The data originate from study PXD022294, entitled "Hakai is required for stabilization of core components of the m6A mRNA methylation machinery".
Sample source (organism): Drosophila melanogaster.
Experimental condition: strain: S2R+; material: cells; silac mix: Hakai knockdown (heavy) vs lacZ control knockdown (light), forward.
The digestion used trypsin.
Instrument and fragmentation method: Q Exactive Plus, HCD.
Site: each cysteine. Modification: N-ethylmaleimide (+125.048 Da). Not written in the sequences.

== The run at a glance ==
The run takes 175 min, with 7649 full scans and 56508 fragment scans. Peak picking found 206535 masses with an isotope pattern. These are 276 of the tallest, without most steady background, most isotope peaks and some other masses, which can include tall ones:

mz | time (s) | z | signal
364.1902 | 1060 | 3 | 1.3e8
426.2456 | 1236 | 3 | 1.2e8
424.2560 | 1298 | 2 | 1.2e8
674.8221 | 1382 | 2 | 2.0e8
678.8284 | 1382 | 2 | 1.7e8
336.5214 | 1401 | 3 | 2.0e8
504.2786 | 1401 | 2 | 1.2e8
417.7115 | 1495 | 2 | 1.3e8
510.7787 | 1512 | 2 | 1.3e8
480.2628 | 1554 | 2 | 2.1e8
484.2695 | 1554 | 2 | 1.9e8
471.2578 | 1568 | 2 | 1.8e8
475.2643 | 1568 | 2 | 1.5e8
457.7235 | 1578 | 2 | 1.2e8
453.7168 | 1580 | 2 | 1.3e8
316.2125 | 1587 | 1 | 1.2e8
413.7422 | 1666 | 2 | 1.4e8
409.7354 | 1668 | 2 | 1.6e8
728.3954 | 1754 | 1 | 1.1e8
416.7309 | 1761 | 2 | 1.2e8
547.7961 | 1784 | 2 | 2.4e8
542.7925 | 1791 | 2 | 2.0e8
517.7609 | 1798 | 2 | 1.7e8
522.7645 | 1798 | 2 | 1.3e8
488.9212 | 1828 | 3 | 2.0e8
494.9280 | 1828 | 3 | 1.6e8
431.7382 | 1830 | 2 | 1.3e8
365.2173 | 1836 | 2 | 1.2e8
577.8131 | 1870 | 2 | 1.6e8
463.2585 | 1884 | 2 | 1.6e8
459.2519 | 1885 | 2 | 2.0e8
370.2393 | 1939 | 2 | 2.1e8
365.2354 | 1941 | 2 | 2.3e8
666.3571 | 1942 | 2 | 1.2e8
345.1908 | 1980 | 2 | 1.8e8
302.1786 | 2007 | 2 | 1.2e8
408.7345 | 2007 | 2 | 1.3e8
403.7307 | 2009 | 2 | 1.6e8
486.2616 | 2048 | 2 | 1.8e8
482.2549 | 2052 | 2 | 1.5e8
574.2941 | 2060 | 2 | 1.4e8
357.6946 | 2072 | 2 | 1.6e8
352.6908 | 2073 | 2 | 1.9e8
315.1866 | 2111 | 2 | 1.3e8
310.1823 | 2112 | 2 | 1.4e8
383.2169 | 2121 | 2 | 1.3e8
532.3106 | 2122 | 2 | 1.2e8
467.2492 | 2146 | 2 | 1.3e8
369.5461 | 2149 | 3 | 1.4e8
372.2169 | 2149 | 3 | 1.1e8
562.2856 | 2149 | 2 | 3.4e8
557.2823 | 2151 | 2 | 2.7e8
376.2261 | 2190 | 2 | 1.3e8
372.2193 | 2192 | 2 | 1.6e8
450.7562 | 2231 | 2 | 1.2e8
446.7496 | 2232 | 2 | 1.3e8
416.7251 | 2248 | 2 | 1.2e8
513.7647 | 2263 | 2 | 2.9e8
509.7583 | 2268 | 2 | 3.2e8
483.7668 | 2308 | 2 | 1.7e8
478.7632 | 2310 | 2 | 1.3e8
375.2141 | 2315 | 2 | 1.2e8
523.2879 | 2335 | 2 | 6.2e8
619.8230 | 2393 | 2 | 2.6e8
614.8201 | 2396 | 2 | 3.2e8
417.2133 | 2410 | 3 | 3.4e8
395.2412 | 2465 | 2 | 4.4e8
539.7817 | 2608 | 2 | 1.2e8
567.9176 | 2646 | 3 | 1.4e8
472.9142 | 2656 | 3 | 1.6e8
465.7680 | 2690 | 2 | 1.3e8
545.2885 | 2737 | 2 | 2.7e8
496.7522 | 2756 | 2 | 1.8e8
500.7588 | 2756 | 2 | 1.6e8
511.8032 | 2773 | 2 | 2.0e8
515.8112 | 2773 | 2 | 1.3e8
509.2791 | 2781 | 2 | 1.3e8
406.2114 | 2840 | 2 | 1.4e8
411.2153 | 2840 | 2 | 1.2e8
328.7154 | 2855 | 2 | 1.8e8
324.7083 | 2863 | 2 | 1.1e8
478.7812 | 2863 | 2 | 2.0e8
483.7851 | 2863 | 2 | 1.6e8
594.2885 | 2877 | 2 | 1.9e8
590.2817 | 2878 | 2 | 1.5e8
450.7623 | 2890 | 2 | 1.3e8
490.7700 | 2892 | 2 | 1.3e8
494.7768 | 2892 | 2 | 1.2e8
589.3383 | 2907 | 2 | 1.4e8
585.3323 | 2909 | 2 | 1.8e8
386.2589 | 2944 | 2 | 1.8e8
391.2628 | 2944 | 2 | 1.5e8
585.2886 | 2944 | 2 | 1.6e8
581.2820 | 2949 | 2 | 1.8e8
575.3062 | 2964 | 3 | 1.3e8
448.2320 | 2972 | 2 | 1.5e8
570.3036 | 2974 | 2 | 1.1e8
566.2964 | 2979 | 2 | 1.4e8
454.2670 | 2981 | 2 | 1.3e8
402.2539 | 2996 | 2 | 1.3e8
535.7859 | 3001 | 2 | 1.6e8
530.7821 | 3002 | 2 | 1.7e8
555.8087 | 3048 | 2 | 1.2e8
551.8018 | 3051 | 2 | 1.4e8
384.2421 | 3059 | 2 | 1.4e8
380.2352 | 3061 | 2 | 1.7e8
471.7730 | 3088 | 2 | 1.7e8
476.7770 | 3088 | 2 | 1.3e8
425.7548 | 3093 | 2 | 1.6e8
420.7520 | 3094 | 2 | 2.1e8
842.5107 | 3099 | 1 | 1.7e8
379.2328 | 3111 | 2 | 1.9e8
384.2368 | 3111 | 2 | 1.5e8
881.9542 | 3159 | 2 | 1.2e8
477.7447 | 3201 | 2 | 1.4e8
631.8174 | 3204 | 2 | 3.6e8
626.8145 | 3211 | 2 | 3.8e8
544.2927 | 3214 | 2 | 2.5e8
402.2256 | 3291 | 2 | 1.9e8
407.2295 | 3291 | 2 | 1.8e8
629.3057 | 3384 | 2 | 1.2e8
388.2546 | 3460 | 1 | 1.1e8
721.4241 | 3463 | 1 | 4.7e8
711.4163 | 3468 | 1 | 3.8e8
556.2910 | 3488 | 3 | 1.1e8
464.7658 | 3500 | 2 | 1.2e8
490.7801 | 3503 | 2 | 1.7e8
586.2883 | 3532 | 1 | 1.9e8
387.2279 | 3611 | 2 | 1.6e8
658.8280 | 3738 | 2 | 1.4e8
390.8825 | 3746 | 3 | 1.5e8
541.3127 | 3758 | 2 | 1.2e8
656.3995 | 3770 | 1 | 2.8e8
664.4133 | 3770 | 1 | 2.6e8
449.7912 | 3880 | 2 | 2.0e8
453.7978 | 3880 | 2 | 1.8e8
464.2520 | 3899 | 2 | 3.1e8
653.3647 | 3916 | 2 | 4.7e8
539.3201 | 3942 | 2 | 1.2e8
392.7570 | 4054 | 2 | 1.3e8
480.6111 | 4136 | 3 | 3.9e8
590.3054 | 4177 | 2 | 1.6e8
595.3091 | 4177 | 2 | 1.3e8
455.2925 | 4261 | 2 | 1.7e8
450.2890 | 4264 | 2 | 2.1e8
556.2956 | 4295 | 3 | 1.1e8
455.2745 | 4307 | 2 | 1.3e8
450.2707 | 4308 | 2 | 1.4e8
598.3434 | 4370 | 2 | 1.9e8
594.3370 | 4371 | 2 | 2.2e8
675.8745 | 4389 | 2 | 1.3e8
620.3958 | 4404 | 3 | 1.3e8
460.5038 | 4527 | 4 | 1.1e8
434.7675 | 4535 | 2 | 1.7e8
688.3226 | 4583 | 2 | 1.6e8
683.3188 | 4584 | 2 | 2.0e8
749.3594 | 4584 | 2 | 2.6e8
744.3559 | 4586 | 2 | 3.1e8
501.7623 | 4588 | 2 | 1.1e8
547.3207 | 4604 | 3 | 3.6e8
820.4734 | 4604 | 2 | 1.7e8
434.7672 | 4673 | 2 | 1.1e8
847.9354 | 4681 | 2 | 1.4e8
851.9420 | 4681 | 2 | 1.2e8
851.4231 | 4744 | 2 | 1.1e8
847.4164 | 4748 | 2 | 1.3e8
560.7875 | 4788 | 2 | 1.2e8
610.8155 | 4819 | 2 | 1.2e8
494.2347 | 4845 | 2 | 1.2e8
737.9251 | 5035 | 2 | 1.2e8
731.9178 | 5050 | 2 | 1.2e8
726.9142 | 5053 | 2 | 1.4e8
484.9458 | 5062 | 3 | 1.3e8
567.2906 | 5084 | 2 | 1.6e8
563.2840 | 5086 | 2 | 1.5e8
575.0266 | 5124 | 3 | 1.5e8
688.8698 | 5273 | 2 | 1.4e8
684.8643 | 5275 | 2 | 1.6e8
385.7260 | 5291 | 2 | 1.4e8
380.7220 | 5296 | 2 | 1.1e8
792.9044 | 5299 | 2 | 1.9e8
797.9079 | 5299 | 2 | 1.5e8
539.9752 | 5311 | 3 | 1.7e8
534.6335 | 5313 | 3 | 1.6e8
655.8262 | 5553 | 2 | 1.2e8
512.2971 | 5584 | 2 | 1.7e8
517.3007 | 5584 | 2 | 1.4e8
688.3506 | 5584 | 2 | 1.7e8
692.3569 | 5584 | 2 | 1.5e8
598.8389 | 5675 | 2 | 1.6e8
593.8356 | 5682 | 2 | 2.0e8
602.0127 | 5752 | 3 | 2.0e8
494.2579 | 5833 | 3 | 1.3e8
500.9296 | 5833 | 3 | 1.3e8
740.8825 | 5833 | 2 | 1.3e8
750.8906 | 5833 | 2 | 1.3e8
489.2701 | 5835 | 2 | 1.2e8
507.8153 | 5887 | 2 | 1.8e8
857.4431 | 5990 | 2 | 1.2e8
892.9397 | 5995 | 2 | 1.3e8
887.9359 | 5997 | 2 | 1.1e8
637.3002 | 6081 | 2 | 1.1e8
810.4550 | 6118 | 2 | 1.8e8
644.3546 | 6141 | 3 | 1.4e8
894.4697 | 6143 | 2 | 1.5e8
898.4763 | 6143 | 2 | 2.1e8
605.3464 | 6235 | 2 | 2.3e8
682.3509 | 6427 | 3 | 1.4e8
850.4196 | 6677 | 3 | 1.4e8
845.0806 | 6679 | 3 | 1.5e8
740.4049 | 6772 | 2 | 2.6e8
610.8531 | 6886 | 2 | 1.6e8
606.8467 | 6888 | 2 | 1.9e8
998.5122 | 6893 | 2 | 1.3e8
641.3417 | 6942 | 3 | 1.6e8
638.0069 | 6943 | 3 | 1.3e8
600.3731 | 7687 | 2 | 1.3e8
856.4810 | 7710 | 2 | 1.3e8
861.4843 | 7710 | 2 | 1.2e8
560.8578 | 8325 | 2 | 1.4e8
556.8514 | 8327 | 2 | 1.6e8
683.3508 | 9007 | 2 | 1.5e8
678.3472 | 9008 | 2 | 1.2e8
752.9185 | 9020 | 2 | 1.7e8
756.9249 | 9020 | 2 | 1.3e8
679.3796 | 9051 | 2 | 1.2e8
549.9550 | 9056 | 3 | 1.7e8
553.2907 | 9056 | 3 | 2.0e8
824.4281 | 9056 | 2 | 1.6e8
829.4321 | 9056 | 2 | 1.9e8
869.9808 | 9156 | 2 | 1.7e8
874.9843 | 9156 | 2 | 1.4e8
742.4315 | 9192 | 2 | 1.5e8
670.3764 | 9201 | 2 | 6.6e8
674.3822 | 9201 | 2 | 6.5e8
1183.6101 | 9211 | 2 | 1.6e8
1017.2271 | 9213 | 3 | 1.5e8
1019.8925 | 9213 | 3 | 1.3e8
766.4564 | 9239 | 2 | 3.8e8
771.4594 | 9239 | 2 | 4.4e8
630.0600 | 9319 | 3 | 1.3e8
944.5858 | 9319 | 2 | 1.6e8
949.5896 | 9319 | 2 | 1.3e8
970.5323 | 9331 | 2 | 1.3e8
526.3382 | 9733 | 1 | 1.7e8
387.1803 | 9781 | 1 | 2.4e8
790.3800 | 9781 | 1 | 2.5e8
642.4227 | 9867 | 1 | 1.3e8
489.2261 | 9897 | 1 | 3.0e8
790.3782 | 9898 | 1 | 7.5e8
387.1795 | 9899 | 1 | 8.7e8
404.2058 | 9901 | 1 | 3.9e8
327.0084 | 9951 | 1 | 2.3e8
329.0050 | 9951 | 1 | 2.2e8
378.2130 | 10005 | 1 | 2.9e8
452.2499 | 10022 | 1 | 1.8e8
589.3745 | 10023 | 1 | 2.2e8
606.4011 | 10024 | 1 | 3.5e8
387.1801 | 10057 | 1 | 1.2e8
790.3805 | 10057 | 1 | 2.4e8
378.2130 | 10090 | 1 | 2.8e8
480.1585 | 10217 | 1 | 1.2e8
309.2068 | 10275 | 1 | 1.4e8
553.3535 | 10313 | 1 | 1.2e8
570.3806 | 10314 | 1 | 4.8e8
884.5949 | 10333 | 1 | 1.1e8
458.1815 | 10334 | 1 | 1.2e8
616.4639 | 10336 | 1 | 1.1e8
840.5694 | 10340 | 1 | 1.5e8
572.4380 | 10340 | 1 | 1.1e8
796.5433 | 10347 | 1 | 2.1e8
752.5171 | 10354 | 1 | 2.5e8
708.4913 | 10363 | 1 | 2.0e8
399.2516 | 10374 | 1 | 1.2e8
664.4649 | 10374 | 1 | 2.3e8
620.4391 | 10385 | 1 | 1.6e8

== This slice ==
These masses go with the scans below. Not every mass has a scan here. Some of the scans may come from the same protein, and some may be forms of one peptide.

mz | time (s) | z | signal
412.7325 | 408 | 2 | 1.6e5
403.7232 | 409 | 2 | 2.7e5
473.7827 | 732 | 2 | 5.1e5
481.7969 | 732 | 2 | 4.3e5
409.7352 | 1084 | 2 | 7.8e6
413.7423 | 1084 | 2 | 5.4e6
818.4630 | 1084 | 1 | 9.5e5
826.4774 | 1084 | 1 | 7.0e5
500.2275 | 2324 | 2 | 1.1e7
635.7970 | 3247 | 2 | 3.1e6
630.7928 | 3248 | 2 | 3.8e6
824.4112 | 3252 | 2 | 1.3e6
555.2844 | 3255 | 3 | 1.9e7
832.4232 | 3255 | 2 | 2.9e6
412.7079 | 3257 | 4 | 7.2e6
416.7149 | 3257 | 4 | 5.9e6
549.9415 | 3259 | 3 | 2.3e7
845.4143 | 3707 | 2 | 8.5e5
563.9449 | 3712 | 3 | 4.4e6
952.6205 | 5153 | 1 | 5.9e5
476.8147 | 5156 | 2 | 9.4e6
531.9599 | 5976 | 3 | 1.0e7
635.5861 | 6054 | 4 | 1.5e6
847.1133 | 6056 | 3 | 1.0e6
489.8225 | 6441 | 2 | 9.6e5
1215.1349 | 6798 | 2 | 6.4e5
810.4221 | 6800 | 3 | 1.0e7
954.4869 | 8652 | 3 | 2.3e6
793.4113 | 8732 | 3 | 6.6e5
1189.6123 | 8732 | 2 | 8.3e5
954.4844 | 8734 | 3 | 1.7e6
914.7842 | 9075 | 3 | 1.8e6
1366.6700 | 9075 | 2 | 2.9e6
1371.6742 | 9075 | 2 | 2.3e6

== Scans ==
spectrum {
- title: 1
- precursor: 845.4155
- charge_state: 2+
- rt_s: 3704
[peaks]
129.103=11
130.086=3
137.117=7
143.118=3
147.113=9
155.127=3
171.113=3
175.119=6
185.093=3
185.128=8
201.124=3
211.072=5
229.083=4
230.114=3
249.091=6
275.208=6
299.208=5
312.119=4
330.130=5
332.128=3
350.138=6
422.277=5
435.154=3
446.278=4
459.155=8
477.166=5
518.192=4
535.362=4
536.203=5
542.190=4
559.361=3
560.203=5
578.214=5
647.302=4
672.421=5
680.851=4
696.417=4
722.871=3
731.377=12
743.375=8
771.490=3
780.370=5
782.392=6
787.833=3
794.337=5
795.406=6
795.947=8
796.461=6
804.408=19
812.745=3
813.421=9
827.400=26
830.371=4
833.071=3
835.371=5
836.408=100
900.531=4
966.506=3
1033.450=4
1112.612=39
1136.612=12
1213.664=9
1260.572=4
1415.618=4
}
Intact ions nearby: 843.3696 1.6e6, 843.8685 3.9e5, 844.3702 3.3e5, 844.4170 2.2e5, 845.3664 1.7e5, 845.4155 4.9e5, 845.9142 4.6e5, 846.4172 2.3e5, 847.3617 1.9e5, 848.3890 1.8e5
Annotation:
y1 147.113
y2 275.208
y3 422.277
y4 535.362
y5 672.421
y6 771.490
y7 900.531
y9 1112.612
y10 1213.664
y11++ 680.851
y12++ 731.377
b2 229.083
b3 330.130
b4 477.166
b5 578.214
b12 1415.618
y1-H2O 129.103
y1-NH3 130.086
y13-NH3++ 780.370
b2-H2O 211.072
b3-H2O 312.119
b4-H2O 459.155
b5-H2O 560.203
prec-H2O++ 836.408
internal TM[Oxidation] 249.091
internal TM[Oxidation]T-H2O 332.128
internal TM[Oxidation]T 350.138
Assignment: [Acetyl]-ADTM[Oxidation]TPDEVHLFKK (85%) / other (15%)

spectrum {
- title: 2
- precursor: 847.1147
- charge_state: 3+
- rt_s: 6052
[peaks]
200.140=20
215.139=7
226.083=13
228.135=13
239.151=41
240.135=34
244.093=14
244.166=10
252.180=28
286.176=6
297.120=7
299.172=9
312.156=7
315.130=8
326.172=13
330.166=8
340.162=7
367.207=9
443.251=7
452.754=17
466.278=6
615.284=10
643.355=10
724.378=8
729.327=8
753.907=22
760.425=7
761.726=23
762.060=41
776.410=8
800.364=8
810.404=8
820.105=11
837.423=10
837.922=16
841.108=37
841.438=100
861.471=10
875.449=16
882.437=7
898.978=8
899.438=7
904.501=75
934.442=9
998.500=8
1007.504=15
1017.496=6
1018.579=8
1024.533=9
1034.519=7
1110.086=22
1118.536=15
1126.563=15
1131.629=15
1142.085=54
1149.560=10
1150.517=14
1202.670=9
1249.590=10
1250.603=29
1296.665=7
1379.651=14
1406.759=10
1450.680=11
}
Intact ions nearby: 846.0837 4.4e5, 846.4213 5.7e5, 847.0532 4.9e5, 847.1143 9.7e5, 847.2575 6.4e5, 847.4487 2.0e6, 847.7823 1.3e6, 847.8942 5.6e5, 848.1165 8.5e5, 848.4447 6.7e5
Annotation:
y3 466.278
y7 904.501
y7++ 452.754
y9 1131.629
y10 1202.670
y12 1406.759
y16++ 898.978
y20++ 1142.085
y20+++ 761.726
y20-CH4SO++ 1110.086
b2-H2O 239.151
b2-NH3 240.135
prec-H2O+++ 841.108
prec-NH3+++ 841.438
internal ANL 299.172
internal PNQ 340.162
y20+++ isotope 762.060
Assignment: QKPM[Oxidation]EIAGYVGFANLPNQVYRK (90%)
Likely co-fragmented peptide: GMPLGIQVVANPNNDR (2+, m/z 847.94): y5 615.284, y6 729.327, y7 800.364, y8 899.438, y9 998.500, y10 1126.563, y12 1296.665

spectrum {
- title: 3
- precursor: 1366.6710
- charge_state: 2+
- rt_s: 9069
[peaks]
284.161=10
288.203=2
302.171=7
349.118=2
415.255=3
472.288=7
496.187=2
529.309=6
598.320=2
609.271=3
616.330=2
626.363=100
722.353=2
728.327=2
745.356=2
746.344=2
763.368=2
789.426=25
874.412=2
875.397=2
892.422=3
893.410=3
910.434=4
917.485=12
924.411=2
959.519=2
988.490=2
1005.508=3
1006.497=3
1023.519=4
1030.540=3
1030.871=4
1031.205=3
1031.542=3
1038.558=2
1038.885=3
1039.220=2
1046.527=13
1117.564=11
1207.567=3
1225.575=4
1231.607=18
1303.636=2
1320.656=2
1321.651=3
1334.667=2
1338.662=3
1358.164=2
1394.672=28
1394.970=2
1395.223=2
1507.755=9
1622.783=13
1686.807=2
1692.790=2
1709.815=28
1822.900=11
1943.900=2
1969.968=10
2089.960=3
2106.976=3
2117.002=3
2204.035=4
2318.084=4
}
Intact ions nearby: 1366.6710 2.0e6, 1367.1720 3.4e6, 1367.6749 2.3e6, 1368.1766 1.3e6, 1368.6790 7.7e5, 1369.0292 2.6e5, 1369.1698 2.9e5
Annotation:
y2 288.203
y4 472.288
y5 529.309
y6 626.363
y7 789.426
y8 917.485
y9 1046.527
y10 1117.564
y11 1231.607
y12 1394.672
y13 1507.755
y14 1622.783
y15 1709.815
y16 1822.900
y17 1969.968
y18 2117.002
y20 2318.084
b3 302.171
b4 415.255
b6 616.330
b7 763.368
b8 910.434
b9 1023.519
b11 1225.575
b12 1338.662
b15 1686.807
b17 1943.900
b18 2106.976
b19 2204.035
y15-NH3 1692.790
b3-H2O 284.161
b6-H2O 598.320
b7-H2O 745.356
b7-NH3 746.344
b8-H2O 892.422
b8-NH3 893.410
b9-CH4SO 959.519
b9-H2O 1005.508
b9-NH3 1006.497
b11-H2O 1207.567
b12-H2O 1320.656
b18-NH3 2089.960
prec-CH4SO++ 1334.667
prec-NH3++ 1358.164
internal NSM[Oxidation] 349.118
internal NSM[Oxidation]F 496.187
b12-H2O isotope 1321.651
Assignment: STLINSM[Oxidation]FLSDIYNAEQYPGPSLR (99%)

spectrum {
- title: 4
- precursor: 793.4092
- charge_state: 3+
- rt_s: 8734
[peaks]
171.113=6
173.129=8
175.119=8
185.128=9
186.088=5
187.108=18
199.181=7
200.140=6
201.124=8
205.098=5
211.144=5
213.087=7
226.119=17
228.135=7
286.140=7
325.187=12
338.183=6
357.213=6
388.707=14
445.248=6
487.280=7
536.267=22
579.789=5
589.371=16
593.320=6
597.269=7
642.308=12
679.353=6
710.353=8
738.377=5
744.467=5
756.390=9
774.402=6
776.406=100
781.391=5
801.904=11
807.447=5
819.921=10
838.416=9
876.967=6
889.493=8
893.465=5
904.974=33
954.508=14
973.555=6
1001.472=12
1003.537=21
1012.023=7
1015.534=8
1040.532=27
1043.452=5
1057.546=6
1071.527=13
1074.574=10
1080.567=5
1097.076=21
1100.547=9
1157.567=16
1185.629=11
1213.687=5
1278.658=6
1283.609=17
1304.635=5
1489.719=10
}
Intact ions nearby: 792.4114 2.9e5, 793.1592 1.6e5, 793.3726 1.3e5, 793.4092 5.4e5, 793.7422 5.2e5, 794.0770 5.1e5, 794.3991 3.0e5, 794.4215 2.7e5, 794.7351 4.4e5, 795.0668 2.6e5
Annotation:
y1 175.119
y2 338.183
y5 679.353
y6 776.406
y6++ 388.707
y7 889.493
y7++ 445.248
y8 1003.537
y9 1074.574
y11 1278.658
y20+++ 756.390
b5 597.269
b6 710.353
b7 781.391
b8 838.416
b9 1001.472
b10 1100.547
b11 1157.567
b12 1304.635
b14 1489.719
b15++ 801.904
y9-NH3 1057.546
internal IA 185.128
internal AN 186.088
internal NL-CO 200.140
internal GF 205.098
internal LP 211.144
internal NL 228.135
internal NLP 325.187
Assignment: [Gln->pyro-Glu]-QKPMEIAGYVGFANLPNQVYR (99%)

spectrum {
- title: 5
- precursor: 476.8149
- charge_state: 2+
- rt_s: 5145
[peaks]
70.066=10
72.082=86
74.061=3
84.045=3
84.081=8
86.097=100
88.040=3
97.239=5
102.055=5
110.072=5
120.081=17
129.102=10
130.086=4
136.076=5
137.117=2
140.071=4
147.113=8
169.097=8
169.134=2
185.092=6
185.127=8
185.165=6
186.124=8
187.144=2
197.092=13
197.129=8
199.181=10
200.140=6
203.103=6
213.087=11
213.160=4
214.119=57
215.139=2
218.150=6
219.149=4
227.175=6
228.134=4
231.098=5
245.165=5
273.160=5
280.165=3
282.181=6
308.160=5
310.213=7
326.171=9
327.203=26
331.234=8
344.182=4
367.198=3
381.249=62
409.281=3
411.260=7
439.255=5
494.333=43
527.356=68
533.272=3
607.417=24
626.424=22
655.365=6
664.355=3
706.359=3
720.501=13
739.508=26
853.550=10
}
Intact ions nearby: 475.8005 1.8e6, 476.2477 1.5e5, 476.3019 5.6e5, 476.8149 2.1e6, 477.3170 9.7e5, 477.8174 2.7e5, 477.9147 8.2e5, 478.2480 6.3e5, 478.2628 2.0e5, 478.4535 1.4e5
Annotation:
y1 147.113
y2 218.150
y3 331.234
y5 527.356
y6 626.424
y7 739.508
y8 853.550
b2 214.119
b3 327.203
y1-H2O 129.102
y1-NH3 130.086
y2-H2O 200.140
b2-NH3 197.092
a2 186.124
internal VP-CO 169.134
internal IA 185.127
internal LV-CO 185.165
internal VP 197.129
internal LV 213.160
internal NL 228.134
internal LVP 310.213
internal PVIA 381.249
internal LVPV 409.281
Imm-P 70.066
Imm-V 72.082
Imm-K-NH3 84.081
Imm-L/I 86.097
Assignment: VNLVPVIAK (99%)

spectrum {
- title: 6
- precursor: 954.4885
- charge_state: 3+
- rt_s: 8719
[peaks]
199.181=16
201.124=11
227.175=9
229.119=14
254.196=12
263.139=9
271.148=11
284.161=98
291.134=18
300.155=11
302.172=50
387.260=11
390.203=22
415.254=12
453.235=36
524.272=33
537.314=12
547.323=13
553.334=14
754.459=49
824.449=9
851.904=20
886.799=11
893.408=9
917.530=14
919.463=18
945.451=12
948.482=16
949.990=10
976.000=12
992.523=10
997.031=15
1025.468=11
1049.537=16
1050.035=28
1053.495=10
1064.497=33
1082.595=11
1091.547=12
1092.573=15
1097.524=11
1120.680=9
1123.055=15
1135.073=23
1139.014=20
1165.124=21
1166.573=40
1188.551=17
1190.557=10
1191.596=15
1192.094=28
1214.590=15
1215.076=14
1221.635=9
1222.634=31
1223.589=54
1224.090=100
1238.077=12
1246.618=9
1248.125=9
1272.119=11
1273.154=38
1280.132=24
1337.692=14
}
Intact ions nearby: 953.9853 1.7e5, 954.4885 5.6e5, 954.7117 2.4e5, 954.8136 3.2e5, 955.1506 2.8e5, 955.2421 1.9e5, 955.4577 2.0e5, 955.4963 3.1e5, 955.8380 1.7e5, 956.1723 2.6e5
Annotation:
y7 754.459
y8 917.530
y16++ 919.463
y17++ 976.000
y18++ 1049.537
y19++ 1123.055
y20++ 1166.573
y21++ 1223.589
y22++ 1280.132
b3 302.172
b4 415.254
y21-CH4SO++ 1191.596
y21-H2O++ 1214.590
y21-NH3++ 1215.076
b3-H2O 284.161
b8-NH3 893.408
a4 387.260
prec-NH3+++ 948.482
y18++ isotope 1050.035
y21-CH4SO++ isotope 1192.094
y21++ isotope 1224.090
Assignment: STLINSM[Oxidation]FLSDIYNAEQYPGPSLRK at M+1 (90%)

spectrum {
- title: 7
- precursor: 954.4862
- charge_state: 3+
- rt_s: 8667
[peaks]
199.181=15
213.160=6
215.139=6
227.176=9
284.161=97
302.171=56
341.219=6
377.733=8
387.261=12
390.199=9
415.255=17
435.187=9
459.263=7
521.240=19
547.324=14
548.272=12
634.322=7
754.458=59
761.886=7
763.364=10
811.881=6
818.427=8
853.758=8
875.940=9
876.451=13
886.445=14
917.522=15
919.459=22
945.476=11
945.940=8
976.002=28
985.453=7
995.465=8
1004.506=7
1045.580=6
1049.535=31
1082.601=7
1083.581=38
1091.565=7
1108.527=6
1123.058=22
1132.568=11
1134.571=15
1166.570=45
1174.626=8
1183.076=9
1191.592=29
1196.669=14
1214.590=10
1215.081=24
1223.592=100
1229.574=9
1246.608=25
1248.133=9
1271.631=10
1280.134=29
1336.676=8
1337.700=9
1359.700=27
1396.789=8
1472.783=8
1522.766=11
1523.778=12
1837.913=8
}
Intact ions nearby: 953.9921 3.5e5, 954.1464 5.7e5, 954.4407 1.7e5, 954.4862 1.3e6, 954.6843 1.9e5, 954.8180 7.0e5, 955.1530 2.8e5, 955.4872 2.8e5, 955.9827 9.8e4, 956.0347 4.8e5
Annotation:
y7 754.458
y7++ 377.733
y8 917.522
y8++ 459.263
y9 1045.580
y10 1174.626
y12 1359.700
y13 1522.766
y13++ 761.886
y14++ 818.427
y15++ 875.940
y16 1837.913
y16++ 919.459
y17++ 976.002
y18++ 1049.535
y19++ 1123.058
y20++ 1166.570
y21++ 1223.592
y22++ 1280.134
y22+++ 853.758
y23++ 1336.676
b3 302.171
b4 415.255
b7 763.364
y20-CH4SO++ 1134.571
y21-CH4SO++ 1191.592
y21-H2O++ 1214.590
y21-NH3++ 1215.081
y22-CH4SO++ 1248.133
y22-NH3++ 1271.631
b3-H2O 284.161
a4 387.261
internal LI-CO 199.181
internal TL 215.139
internal LI 227.176
internal LIN 341.219
y13 isotope 1523.778
Assignment: STLINSM[Oxidation]FLSDIYNAEQYPGPSLRK at M+1 (99%)

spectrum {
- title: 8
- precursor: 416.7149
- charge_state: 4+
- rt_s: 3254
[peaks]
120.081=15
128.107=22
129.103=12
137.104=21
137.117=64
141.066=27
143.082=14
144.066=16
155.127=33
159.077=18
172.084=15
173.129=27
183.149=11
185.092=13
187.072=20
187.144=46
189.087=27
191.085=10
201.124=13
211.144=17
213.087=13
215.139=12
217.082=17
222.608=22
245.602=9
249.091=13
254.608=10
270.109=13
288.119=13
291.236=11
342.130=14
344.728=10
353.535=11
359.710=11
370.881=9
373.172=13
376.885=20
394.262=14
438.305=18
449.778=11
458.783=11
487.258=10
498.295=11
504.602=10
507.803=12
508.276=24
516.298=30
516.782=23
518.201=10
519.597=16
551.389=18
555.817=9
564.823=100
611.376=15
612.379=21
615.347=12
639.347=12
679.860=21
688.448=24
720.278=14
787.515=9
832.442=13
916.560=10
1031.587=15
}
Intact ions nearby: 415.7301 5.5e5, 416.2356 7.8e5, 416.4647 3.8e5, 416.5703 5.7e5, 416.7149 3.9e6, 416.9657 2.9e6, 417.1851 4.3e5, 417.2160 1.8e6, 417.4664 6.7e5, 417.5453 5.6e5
Annotation:
y1 155.127
y2 291.236
y3 438.305
y4 551.389
y5 688.448
y5++ 344.728
y6 787.515
y6++ 394.262
y7 916.560
y7++ 458.783
y8 1031.587
y8++ 516.298
y9++ 564.823
y9+++ 376.885
y10++ 615.347
b2 187.072
b3 288.119
y1-H2O 137.117
y3-NH3++ 211.144
y7-H2O++ 449.778
y9-H2O++ 555.817
y11-H2O++ 679.860
b3-H2O 270.109
a2 159.077
internal PD-CO 185.092
internal DT-CO 189.087
internal PD 213.087
internal DT 217.082
internal TM[Oxidation] 249.091
internal PDE 342.130
Imm-F 120.081
Assignment: ADTM[Oxidation]TPDEVHLFK[Label:13C(6)15N(2)]K[Label:13C(6)15N(2)] (99%)

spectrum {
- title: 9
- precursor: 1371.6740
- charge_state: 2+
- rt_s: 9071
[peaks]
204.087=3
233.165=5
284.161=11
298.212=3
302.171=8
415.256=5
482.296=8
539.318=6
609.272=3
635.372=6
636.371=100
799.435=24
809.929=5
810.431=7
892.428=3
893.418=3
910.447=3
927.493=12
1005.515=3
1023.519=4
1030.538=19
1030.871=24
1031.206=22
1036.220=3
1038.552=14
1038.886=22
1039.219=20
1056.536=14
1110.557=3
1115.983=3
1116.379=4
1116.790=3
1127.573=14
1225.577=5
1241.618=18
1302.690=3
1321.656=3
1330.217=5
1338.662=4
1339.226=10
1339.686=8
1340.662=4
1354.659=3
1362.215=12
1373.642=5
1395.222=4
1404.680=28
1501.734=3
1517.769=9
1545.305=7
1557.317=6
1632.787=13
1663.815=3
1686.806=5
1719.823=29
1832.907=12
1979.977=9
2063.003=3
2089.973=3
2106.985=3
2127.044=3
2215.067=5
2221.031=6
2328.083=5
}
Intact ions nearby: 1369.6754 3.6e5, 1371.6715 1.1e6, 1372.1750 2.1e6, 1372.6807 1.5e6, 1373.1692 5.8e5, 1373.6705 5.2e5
Relative to scan 3, this peptide measures about 10.01 Da heavier. The peaks in common include scan 3's b3, b4, b9, b11, b12, b15 and b18. Shifted by that mass: that scan's y2 to 298.212, y4 to 482.296, y5 to 539.318, y6 to 636.371, y7 to 799.435.
Annotation:
y2 298.212
y4 482.296
y5 539.318
y6 636.371
y7 799.435
y8 927.493
y9 1056.536
y10 1127.573
y11 1241.618
y12 1404.680
y13 1517.769
y14 1632.787
y15 1719.823
y16 1832.907
y17 1979.977
y20 2328.083
b3 302.171
b4 415.256
b9 1023.519
b10 1110.557
b11 1225.577
b12 1338.662
b13 1501.734
b15 1686.806
b18 2106.985
y18-CH4SO 2063.003
b3-H2O 284.161
b8-H2O 892.428
b9-H2O 1005.515
Assignment: STLINSM[Oxidation]FLSDIYNAEQYPGPSLR[Label:13C(6)15N(4)] (99%)

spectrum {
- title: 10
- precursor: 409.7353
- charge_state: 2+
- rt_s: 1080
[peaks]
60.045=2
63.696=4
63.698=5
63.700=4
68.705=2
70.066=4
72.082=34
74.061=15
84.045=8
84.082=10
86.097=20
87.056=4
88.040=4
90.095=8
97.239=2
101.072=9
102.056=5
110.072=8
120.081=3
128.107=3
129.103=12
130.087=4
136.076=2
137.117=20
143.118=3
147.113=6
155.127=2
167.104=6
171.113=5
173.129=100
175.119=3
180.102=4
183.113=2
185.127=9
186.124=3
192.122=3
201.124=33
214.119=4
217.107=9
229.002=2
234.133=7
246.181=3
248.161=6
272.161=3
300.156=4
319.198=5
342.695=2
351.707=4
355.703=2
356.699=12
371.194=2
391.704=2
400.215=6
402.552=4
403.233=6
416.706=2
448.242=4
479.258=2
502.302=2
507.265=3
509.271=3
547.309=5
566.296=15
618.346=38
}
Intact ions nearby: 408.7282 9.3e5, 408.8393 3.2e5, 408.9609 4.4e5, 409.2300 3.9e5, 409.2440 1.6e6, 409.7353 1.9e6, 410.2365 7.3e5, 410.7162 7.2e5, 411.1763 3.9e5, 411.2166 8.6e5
Annotation:
y1 147.113
y2 248.161
y3 319.198
y4 448.242
y5 547.309
y6 618.346
b2 201.124
b3 272.161
y1-H2O 129.103
y1-NH3 130.087
b2-H2O 183.113
a1 74.061
a2 173.129
internal VA-CO 143.118
internal VA 171.113
internal AVE 300.156
internal AVEA 371.194
Imm-V 72.082
Imm-E-H2O 84.045
Imm-K-NH3 84.082
Imm-E 102.056
Assignment: TVAVEATK (99%)

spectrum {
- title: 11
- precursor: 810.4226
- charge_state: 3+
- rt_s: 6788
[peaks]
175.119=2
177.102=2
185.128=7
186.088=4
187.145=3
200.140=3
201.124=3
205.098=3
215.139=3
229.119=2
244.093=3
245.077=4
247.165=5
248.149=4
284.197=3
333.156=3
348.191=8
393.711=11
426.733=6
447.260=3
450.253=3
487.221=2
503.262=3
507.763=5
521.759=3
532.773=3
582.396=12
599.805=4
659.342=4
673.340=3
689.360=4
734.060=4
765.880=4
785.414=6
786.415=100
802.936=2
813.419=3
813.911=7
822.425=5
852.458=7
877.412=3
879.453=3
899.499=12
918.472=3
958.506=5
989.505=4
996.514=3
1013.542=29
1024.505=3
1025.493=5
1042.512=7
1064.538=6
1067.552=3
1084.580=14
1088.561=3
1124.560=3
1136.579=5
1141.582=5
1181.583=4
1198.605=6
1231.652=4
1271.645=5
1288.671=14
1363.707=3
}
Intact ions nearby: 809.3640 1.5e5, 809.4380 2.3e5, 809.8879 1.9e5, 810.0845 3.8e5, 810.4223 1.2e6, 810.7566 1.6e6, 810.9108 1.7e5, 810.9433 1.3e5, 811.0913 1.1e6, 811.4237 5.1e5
Annotation:
y1 185.128
y2 348.191
y3 447.260
y5 689.360
y6 786.415
y6++ 393.711
y7 899.499
y7++ 450.253
y8 1013.542
y9 1084.580
y10 1231.652
y11 1288.671
b7 822.425
b8 879.453
b9 1042.512
b9++ 521.759
b10 1141.582
b11 1198.605
b11++ 599.805
b12++ 673.340
b14++ 765.880
y8-NH3 996.514
y9-NH3 1067.552
y11-NH3 1271.645
b2-H2O 247.165
b2-NH3 248.149
b9-H2O 1024.505
b9-NH3 1025.493
b10-NH3 1124.560
b11-NH3 1181.583
b15-H2O++ 813.419
b15-NH3++ 813.911
internal GF-CO 177.102
internal AN 186.088
internal GF 205.098
internal FAN 333.156
internal PM[Oxidation]EI 487.221
Assignment: QK[Label:13C(6)15N(2)]PM[Oxidation]EIAGYVGFANLPNQVYR[Label:13C(6)15N(4)] (98%)

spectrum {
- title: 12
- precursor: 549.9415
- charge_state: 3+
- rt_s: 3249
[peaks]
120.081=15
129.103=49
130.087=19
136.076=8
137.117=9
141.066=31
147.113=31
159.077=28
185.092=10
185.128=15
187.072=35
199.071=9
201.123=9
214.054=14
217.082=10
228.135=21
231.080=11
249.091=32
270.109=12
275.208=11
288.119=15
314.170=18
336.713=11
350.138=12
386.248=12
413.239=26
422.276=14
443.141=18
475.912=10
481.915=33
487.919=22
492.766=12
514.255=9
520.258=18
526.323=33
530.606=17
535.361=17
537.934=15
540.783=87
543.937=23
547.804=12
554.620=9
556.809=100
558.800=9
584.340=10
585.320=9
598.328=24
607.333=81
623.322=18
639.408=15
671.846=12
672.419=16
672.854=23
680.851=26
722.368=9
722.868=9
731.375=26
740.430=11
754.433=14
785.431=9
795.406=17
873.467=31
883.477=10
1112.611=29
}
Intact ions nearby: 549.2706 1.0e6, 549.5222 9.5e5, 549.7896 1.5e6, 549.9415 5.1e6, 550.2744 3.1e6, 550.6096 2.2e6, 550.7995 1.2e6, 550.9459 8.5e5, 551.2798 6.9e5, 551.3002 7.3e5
Against scan 8, the neutral mass is about 16.03 Da lighter. Shared peaks include that scan's b2 and b3. Shifted by that mass, divided by the ion's charge: that scan's y2 to 275.208, y3 to 422.276, y4 to 535.361, y5 to 672.419, y5++ to 336.713.
Annotation:
y1 147.113
y2 275.208
y3 422.276
y4 535.361
y5 672.419
y5++ 336.713
y6++ 386.248
y9 1112.611
y9++ 556.809
y10++ 607.333
y11++ 680.851
y12++ 731.375
y12+++ 487.919
b2 187.072
b3 288.119
y1-H2O 129.103
y1-NH3 130.087
y9-H2O++ 547.804
y10-H2O++ 598.328
y11-H2O++ 671.846
y12-H2O++ 722.368
y12-NH3++ 722.868
b3-H2O 270.109
a2 159.077
prec-H2O+++ 543.937
internal DT-H2O 199.071
internal DT 217.082
internal TM[Oxidation]-H2O 231.080
internal TM[Oxidation] 249.091
internal TM[Oxidation]T 350.138
Imm-F 120.081
Assignment: ADTM[Oxidation]TPDEVHLFKK (99%)

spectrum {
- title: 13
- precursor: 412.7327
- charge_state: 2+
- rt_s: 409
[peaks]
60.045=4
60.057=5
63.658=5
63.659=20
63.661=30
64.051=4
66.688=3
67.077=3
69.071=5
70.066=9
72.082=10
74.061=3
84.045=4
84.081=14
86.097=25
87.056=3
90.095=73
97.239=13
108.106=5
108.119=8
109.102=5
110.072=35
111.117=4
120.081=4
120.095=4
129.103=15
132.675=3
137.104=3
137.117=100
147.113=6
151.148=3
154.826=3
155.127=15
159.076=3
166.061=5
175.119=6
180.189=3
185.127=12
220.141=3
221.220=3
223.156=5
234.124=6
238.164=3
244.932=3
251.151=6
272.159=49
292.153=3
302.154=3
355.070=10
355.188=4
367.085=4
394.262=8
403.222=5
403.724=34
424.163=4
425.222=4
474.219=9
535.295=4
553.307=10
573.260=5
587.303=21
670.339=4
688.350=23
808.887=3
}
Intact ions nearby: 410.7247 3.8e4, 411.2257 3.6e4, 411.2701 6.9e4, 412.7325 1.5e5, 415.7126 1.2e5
Annotation:
y1 185.127
y2 272.159
y4 474.219
y5 587.303
y6 688.350
b2 238.164
b5 553.307
y6-H2O 670.339
b5-H2O 535.295
prec-H2O++ 403.724
Imm-S 60.045
Imm-T 74.061
Imm-L/I 86.097
Assignment: K[Label:13C(6)15N(2)]TISDSR[Label:13C(6)15N(4)] (99%)

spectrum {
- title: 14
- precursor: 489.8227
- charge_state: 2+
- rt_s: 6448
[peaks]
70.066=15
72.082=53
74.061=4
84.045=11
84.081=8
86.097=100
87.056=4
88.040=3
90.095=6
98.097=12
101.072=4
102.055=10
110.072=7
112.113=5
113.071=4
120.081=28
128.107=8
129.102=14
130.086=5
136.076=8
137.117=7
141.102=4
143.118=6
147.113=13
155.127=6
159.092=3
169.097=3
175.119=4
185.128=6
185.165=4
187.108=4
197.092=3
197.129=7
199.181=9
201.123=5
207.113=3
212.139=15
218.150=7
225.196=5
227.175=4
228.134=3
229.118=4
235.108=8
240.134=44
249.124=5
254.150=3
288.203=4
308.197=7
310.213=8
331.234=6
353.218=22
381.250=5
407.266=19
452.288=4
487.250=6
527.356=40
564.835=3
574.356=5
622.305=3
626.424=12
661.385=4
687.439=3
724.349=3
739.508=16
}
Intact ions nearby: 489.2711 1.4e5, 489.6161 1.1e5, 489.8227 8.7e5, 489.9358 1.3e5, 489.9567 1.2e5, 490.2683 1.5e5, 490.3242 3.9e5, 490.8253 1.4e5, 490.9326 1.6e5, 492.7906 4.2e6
Against scan 5, this peptide measures about 26.02 Da heavier. Shared peaks include scan 5's y1, y2, y3, y5, y6 and y7. Shifted by that mass: scan 5's b2 to 240.134, b3 to 353.218.
Annotation:
y1 147.113
y2 218.150
y3 331.234
y5 527.356
y6 626.424
y7 739.508
b2 240.134
b3 353.218
b4 452.288
y1-H2O 129.102
y1-NH3 130.086
y2-NH3 201.123
a1 98.097
a2 212.139
internal IA 185.128
internal VP 197.129
internal NL 228.134
internal LVP 310.213
internal PVIA 381.250
Imm-P 70.066
Imm-V 72.082
Imm-K-NH3 84.081
Imm-L/I 86.097
Imm-N 87.056
Assignment: [Delta:H(2)C(2)]-VNLVPVIAK (90%)

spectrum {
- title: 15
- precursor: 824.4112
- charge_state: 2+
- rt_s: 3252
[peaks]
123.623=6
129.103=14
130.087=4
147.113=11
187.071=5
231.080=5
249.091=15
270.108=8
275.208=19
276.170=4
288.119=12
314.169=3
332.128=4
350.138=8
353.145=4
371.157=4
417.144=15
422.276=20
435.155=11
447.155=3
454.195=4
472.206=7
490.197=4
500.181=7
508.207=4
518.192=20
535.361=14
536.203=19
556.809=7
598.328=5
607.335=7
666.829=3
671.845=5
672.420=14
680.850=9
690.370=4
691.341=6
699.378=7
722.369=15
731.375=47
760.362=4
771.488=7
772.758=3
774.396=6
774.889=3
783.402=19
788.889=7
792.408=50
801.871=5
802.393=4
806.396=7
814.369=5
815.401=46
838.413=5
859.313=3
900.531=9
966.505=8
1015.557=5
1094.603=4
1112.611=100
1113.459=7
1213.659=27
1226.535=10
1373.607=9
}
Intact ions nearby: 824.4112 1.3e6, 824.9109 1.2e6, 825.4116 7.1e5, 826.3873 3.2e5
Same neutral mass as scan 12, in a different charge state and at about the same time. Shared peaks include that scan's y3, y4, y5, y9, y9++, y10++, y11++ and y12++.
Annotation:
y1 147.113
y2 275.208
y3 422.276
y4 535.361
y5 672.420
y6 771.488
y7 900.531
y8 1015.557
y9 1112.611
y9++ 556.809
y10 1213.659
y10++ 607.335
y11++ 680.850
y12++ 731.375
y13++ 788.889
b2 187.071
b3 288.119
b4 435.155
b5 536.203
b10 1113.459
b11 1226.535
b12 1373.607
y1-H2O 129.103
y1-NH3 130.087
y9-H2O 1094.603
y10-H2O++ 598.328
y11-H2O++ 671.845
y12-CH4SO++ 699.378
y12-H2O++ 722.369
b3-H2O 270.108
b4-CH4SO 371.157
b4-H2O 417.144
b5-CH4SO 472.206
b5-H2O 518.192
b8-H2O 859.313
a5 508.207
prec-CH4SO++ 792.408
prec-H2O++ 815.401
internal TM[Oxidation]-H2O 231.080
internal TM[Oxidation] 249.091
internal FK 276.170
internal TM[Oxidation]T-H2O 332.128
internal TM[Oxidation]T 350.138
internal PDEVHL 691.341
Assignment: ADTM[Oxidation]TPDEVHLFKK (99%)

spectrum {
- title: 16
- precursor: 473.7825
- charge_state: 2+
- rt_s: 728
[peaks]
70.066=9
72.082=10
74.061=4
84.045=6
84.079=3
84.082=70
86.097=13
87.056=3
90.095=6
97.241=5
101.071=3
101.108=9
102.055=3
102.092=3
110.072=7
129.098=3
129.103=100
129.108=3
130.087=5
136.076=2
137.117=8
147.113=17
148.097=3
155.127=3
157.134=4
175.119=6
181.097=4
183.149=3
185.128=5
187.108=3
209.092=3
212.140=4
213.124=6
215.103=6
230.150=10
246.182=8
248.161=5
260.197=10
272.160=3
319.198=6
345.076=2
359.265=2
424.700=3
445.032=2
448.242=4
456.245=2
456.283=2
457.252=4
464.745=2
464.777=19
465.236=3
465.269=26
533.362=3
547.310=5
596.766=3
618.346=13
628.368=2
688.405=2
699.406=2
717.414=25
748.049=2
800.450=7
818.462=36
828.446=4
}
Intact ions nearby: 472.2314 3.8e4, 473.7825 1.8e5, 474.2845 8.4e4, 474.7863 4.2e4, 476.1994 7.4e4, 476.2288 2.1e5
Relative to scan 10, this peptide measures about 128.09 Da heavier. The peaks in common include scan 10's y1, y2, y3, y4, y5 and y6.
Annotation:
y1 147.113
y2 248.161
y3 319.198
y4 448.242
y5 547.310
y6 618.346
y7 717.414
y8 818.462
b2 230.150
b6 628.368
b7 699.406
b8 800.450
y1-H2O 129.103
y1-NH3 130.087
b2-H2O 212.140
b2-NH3 213.124
a1 101.108
prec-H2O++ 464.777
prec-NH3++ 465.269
internal TVA 272.160
Imm-V 72.082
Imm-T 74.061
Imm-E-H2O 84.045
Imm-K-NH3 84.082
Imm-E 102.055
Assignment: KTVAVEATK (99%)

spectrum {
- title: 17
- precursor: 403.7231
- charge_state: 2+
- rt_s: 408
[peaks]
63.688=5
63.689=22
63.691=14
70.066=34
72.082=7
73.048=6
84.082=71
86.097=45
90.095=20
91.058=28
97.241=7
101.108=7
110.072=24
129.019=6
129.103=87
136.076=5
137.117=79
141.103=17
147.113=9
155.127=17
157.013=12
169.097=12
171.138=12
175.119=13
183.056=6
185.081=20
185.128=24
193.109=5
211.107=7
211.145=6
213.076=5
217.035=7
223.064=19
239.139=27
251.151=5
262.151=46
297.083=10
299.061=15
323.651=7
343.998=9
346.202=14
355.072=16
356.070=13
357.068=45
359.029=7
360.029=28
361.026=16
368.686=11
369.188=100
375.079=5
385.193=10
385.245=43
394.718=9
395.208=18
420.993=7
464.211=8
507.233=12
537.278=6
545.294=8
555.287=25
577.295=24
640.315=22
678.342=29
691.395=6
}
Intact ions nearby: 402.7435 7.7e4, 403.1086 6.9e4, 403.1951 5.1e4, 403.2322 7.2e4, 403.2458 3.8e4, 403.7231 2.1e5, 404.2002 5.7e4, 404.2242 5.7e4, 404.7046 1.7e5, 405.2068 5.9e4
Annotation:
y1 175.119
y2 262.151
y4 464.211
y5 577.295
y6 678.342
b5 545.294
a1 101.108
prec-H2O++ 394.718
prec-NH3++ 395.208
Imm-K-NH3 84.082
Imm-L/I 86.097
Assignment: KTISDSR (98%)

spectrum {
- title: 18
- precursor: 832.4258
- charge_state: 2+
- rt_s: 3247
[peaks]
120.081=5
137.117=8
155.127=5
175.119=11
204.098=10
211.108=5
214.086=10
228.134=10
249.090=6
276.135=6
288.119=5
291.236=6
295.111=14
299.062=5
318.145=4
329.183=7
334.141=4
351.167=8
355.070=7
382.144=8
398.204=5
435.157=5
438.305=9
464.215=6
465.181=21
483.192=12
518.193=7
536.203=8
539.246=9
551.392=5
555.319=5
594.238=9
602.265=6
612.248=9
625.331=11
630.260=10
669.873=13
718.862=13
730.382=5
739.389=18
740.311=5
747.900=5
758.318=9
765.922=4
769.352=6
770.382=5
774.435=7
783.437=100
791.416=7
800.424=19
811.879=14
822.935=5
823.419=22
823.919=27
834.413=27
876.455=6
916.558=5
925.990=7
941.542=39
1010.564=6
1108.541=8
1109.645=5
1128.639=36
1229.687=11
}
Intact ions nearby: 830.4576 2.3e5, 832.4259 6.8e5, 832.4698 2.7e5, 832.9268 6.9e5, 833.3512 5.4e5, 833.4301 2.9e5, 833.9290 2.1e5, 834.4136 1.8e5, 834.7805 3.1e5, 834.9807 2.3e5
Same neutral mass as scan 8, at another charge and at about the same time. Shared peaks include that scan's b3, y1, y2, y3, y4 and y7.
Annotation:
y1 155.127
y2 291.236
y3 438.305
y4 551.392
y7 916.558
y9 1128.639
y10 1229.687
y12++ 739.389
b3 288.119
b4 435.157
b5 536.203
y1-H2O 137.117
y12-H2O++ 730.382
b5-H2O 518.193
prec-CH4SO++ 800.424
prec-H2O++ 823.419
Imm-F 120.081
prec-H2O++ isotope 823.919
Assignment: ADTM[Oxidation]TPDEVHLFK[Label:13C(6)15N(2)]K[Label:13C(6)15N(2)] (99%)

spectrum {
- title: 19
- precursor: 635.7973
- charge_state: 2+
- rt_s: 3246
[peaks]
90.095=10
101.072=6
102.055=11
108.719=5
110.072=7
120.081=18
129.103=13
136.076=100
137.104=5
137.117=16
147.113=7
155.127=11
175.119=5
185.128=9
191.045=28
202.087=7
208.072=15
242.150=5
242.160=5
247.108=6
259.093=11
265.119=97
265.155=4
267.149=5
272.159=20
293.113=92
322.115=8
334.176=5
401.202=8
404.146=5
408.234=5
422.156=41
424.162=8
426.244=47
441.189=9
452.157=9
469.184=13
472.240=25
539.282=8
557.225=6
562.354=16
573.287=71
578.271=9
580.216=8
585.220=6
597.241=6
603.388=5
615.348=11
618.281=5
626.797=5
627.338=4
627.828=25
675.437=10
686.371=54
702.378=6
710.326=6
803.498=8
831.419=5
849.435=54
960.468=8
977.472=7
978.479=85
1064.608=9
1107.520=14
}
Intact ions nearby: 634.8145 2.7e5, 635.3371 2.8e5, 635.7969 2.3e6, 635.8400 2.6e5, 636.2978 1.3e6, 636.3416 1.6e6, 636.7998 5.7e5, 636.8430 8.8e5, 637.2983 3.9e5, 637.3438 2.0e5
Annotation:
y1 185.128
y2 272.159
y3 401.202
y4 472.240
y5 573.287
y6 686.371
y7 849.435
y8 978.479
y9 1107.520
b2 293.113
b3 422.156
b4 585.220
y7-H2O 831.419
y8-H2O 960.468
b3-H2O 404.146
a2 265.119
a4 557.225
internal EE 259.093
Imm-E 102.055
Imm-Y 136.076
Assignment: YEEYLTAESR[Label:13C(6)15N(4)] (99%)

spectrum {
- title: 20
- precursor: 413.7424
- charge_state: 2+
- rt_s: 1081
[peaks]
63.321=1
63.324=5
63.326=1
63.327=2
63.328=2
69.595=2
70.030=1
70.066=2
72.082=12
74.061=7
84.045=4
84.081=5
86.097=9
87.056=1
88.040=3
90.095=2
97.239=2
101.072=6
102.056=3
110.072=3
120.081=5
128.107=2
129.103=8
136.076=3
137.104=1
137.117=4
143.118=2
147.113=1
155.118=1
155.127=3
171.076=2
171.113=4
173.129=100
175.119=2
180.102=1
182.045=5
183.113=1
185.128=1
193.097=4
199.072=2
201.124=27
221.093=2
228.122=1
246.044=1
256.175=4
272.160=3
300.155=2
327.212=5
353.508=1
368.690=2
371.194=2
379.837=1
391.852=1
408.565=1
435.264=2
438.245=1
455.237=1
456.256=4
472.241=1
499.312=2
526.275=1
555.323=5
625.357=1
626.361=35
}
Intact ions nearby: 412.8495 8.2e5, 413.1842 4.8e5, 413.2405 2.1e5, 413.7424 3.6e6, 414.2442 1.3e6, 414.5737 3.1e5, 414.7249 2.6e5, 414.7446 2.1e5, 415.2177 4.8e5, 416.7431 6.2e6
Compared with scan 10, this peptide measures about 8.01 Da heavier. Recurring here: scan 10's b2 and b3. Shifted by that mass: that scan's y1 to 155.127, y2 to 256.175, y3 to 327.212, y4 to 456.256, y5 to 555.323.
Annotation:
y1 155.127
y2 256.175
y3 327.212
y4 456.256
y5 555.323
y6 626.361
b2 201.124
b3 272.160
y1-H2O 137.117
y4-H2O 438.245
b2-H2O 183.113
a1 74.061
a2 173.129
internal VA-CO 143.118
internal VA 171.113
internal AVE 300.155
internal AVEA 371.194
Imm-V 72.082
Imm-E-H2O 84.045
Imm-E 102.056
Assignment: TVAVEATK[Label:13C(6)15N(2)] (99%)

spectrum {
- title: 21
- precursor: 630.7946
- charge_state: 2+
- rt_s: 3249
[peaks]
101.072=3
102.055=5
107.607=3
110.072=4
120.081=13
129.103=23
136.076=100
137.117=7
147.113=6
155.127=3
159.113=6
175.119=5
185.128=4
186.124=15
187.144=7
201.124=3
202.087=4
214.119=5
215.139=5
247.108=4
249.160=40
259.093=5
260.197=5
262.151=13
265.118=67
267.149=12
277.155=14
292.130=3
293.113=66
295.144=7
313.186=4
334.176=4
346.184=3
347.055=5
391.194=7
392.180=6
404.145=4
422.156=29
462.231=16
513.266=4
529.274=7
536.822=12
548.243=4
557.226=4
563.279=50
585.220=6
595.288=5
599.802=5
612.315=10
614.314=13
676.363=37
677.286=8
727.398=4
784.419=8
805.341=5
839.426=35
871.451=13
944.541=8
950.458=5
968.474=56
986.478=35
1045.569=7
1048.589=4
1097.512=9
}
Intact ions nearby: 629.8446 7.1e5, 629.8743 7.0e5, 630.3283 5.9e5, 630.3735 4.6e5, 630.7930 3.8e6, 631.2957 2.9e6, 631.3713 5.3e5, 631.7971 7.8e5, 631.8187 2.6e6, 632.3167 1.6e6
Against scan 19, the neutral mass is about 10.01 Da lighter. The peaks in common include scan 19's b2, b3 and b4. Moved by the same mass: that scan's y1 to 175.119, y2 to 262.151, y3 to 391.194, y4 to 462.231, y5 to 563.279.
Annotation:
y1 175.119
y2 262.151
y3 391.194
y4 462.231
y5 563.279
y6 676.363
y7 839.426
y8 968.474
y9 1097.512
b2 293.113
b3 422.156
b4 585.220
y8-H2O 950.458
b3-H2O 404.145
a2 265.118
a4 557.226
internal LT-CO 187.144
internal LT 215.139
internal YL-CO 249.160
internal EE 259.093
internal YL 277.155
Imm-E 102.055
Imm-Y 136.076
Assignment: YEEYLTAESR (99%)
Likely co-fragmented peptide: FFYQESDGGGR (2+, m/z 631.78): b2 295.144, y4 346.184, y6 548.243, y7 677.286, y8 805.341

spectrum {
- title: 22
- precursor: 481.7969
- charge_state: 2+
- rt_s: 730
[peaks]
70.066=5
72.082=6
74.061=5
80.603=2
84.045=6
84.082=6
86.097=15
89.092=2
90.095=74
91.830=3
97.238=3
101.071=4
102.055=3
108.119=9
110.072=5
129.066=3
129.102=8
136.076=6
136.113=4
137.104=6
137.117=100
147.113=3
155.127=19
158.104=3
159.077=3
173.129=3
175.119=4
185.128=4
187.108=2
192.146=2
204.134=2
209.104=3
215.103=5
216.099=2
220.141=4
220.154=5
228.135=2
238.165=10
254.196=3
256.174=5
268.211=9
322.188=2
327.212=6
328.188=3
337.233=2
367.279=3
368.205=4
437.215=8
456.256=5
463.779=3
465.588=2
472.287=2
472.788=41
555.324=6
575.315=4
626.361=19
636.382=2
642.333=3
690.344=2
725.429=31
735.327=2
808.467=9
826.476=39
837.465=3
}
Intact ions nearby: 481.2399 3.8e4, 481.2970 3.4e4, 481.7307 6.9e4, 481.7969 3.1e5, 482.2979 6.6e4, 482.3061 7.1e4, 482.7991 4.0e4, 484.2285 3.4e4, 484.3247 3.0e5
Relative to scan 20, the neutral mass is about 136.11 Da heavier. The peaks in common include scan 20's y1, y2, y3, y4, y5 and y6. Shifted by that mass: scan 20's b2 to 337.233 (b3 here).
Annotation:
y1 155.127
y2 256.174
y3 327.212
y4 456.256
y5 555.324
y6 626.361
y7 725.429
y8 826.476
b2 238.165
b3 337.233
b6 636.382
b8 808.467
y1-H2O 137.117
b2-H2O 220.154
prec-H2O++ 472.788
Imm-V 72.082
Imm-T 74.061
Imm-E-H2O 84.045
Imm-E 102.055
Assignment: K[Label:13C(6)15N(2)]TVAVEATK[Label:13C(6)15N(2)] (99%)

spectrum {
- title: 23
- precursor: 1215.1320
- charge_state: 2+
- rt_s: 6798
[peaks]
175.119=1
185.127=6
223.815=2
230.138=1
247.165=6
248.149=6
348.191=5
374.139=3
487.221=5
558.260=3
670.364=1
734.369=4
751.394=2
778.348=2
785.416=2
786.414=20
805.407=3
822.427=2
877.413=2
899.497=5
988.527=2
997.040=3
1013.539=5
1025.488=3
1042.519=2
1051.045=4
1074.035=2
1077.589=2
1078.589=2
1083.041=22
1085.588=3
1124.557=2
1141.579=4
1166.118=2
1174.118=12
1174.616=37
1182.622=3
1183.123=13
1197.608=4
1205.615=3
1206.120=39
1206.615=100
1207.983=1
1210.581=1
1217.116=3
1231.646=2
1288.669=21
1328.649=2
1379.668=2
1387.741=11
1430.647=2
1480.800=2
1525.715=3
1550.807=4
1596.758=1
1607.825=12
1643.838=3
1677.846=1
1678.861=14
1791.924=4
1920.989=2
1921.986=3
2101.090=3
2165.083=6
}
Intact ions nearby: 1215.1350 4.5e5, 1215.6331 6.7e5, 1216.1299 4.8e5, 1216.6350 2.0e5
Same neutral mass as scan 11, at another charge and at about the same time. The peaks in common include scan 11's b10, y1, y2, y6, y7, y8, y10 and y11.
Annotation:
y1 185.127
y2 348.191
y6 786.414
y7 899.497
y8 1013.539
y10 1231.646
y11 1288.669
y12 1387.741
y13 1550.807
y14 1607.825
y15 1678.861
y17 1920.989
y19 2165.083
y19++ 1083.041
b6 751.394
b7 822.427
b9 1042.519
b10 1141.579
b15 1643.838
y19-CH4SO 2101.090
y19-CH4SO++ 1051.045
y19-H2O++ 1074.035
b2-H2O 247.165
b2-NH3 248.149
b6-NH3 734.369
b7-NH3 805.407
b9-NH3 1025.488
b10-CH4SO 1077.589
b10-NH3 1124.557
b12-NH3 1328.649
prec-CH4SO++ 1183.123
prec-H2O++ 1206.120
prec-NH3++ 1206.615
internal PM[Oxidation]E 374.139
internal PM[Oxidation]EI 487.221
internal PM[Oxidation]EIA 558.260
b10-CH4SO isotope 1078.589
y17 isotope 1921.986
Assignment: QK[Label:13C(6)15N(2)]PM[Oxidation]EIAGYVGFANLPNQVYR[Label:13C(6)15N(4)] (98%)

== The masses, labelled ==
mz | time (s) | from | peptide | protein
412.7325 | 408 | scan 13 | K[Label:13C(6)15N(2)]TISDSR[Label:13C(6)15N(4)] | pnut
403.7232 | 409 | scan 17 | KTISDSR | pnut
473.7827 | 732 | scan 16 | KTVAVEATK | pnut
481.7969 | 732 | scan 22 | K[Label:13C(6)15N(2)]TVAVEATK[Label:13C(6)15N(2)] | pnut
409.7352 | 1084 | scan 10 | TVAVEATK | pnut
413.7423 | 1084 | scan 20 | TVAVEATK[Label:13C(6)15N(2)] | pnut
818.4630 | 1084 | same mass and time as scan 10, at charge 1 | TVAVEATK | pnut
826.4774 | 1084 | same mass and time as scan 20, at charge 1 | TVAVEATK[Label:13C(6)15N(2)] | pnut
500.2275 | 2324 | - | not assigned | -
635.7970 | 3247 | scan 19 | YEEYLTAESR[Label:13C(6)15N(4)] | pnut
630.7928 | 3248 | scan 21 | YEEYLTAESR | pnut
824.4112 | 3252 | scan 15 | ADTM[Oxidation]TPDEVHLFKK | pnut
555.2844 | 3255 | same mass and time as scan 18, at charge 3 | ADTM[Oxidation]TPDEVHLFK[Label:13C(6)15N(2)]K[Label:13C(6)15N(2)] | pnut
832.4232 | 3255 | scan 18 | ADTM[Oxidation]TPDEVHLFK[Label:13C(6)15N(2)]K[Label:13C(6)15N(2)] | pnut
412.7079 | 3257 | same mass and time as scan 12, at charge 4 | ADTM[Oxidation]TPDEVHLFKK | pnut
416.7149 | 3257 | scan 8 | ADTM[Oxidation]TPDEVHLFK[Label:13C(6)15N(2)]K[Label:13C(6)15N(2)] | pnut
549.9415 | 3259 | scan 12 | ADTM[Oxidation]TPDEVHLFKK | pnut
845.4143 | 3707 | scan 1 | [Acetyl]-ADTM[Oxidation]TPDEVHLFKK | pnut
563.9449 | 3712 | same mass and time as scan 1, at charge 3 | [Acetyl]-ADTM[Oxidation]TPDEVHLFKK | pnut
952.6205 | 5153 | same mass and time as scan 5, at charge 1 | VNLVPVIAK | pnut (or a close relative)
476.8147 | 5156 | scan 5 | VNLVPVIAK | pnut (or a close relative)
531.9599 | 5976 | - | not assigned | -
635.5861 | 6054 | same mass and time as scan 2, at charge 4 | QKPM[Oxidation]EIAGYVGFANLPNQVYRK | pnut
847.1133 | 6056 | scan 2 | QKPM[Oxidation]EIAGYVGFANLPNQVYRK | pnut
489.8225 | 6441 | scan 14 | [Delta:H(2)C(2)]-VNLVPVIAK | pnut (or a close relative)
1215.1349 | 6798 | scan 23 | QK[Label:13C(6)15N(2)]PM[Oxidation]EIAGYVGFANLPNQVYR[Label:13C(6)15N(4)] | pnut
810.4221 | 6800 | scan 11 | QK[Label:13C(6)15N(2)]PM[Oxidation]EIAGYVGFANLPNQVYR[Label:13C(6)15N(4)] | pnut
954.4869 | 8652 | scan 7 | STLINSM[Oxidation]FLSDIYNAEQYPGPSLRK at M+1 | pnut
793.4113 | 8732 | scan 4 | [Gln->pyro-Glu]-QKPMEIAGYVGFANLPNQVYR | pnut
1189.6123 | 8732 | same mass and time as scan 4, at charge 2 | [Gln->pyro-Glu]-QKPMEIAGYVGFANLPNQVYR | pnut
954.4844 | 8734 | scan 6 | STLINSM[Oxidation]FLSDIYNAEQYPGPSLRK at M+1 | pnut
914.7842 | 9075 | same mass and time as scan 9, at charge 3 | STLINSM[Oxidation]FLSDIYNAEQYPGPSLR[Label:13C(6)15N(4)] | pnut
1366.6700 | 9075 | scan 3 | STLINSM[Oxidation]FLSDIYNAEQYPGPSLR | pnut
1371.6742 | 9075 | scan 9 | STLINSM[Oxidation]FLSDIYNAEQYPGPSLR[Label:13C(6)15N(4)] | pnut

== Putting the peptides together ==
- Scans 1, 2, 3, 4, 5, 6, 7, 8, 9, 10, 11, 12, 13, 14, 15, 16, 17, 18, 19, 20, 21, 22 and 23: 10 peptides of Protein peanut (pnut, P40797). These scans cover residues 114-135, 156-180, 182-190, 231-240, 244-250 and 280-302 of its 539 residues. 1 of the peptides could also come from a close relative.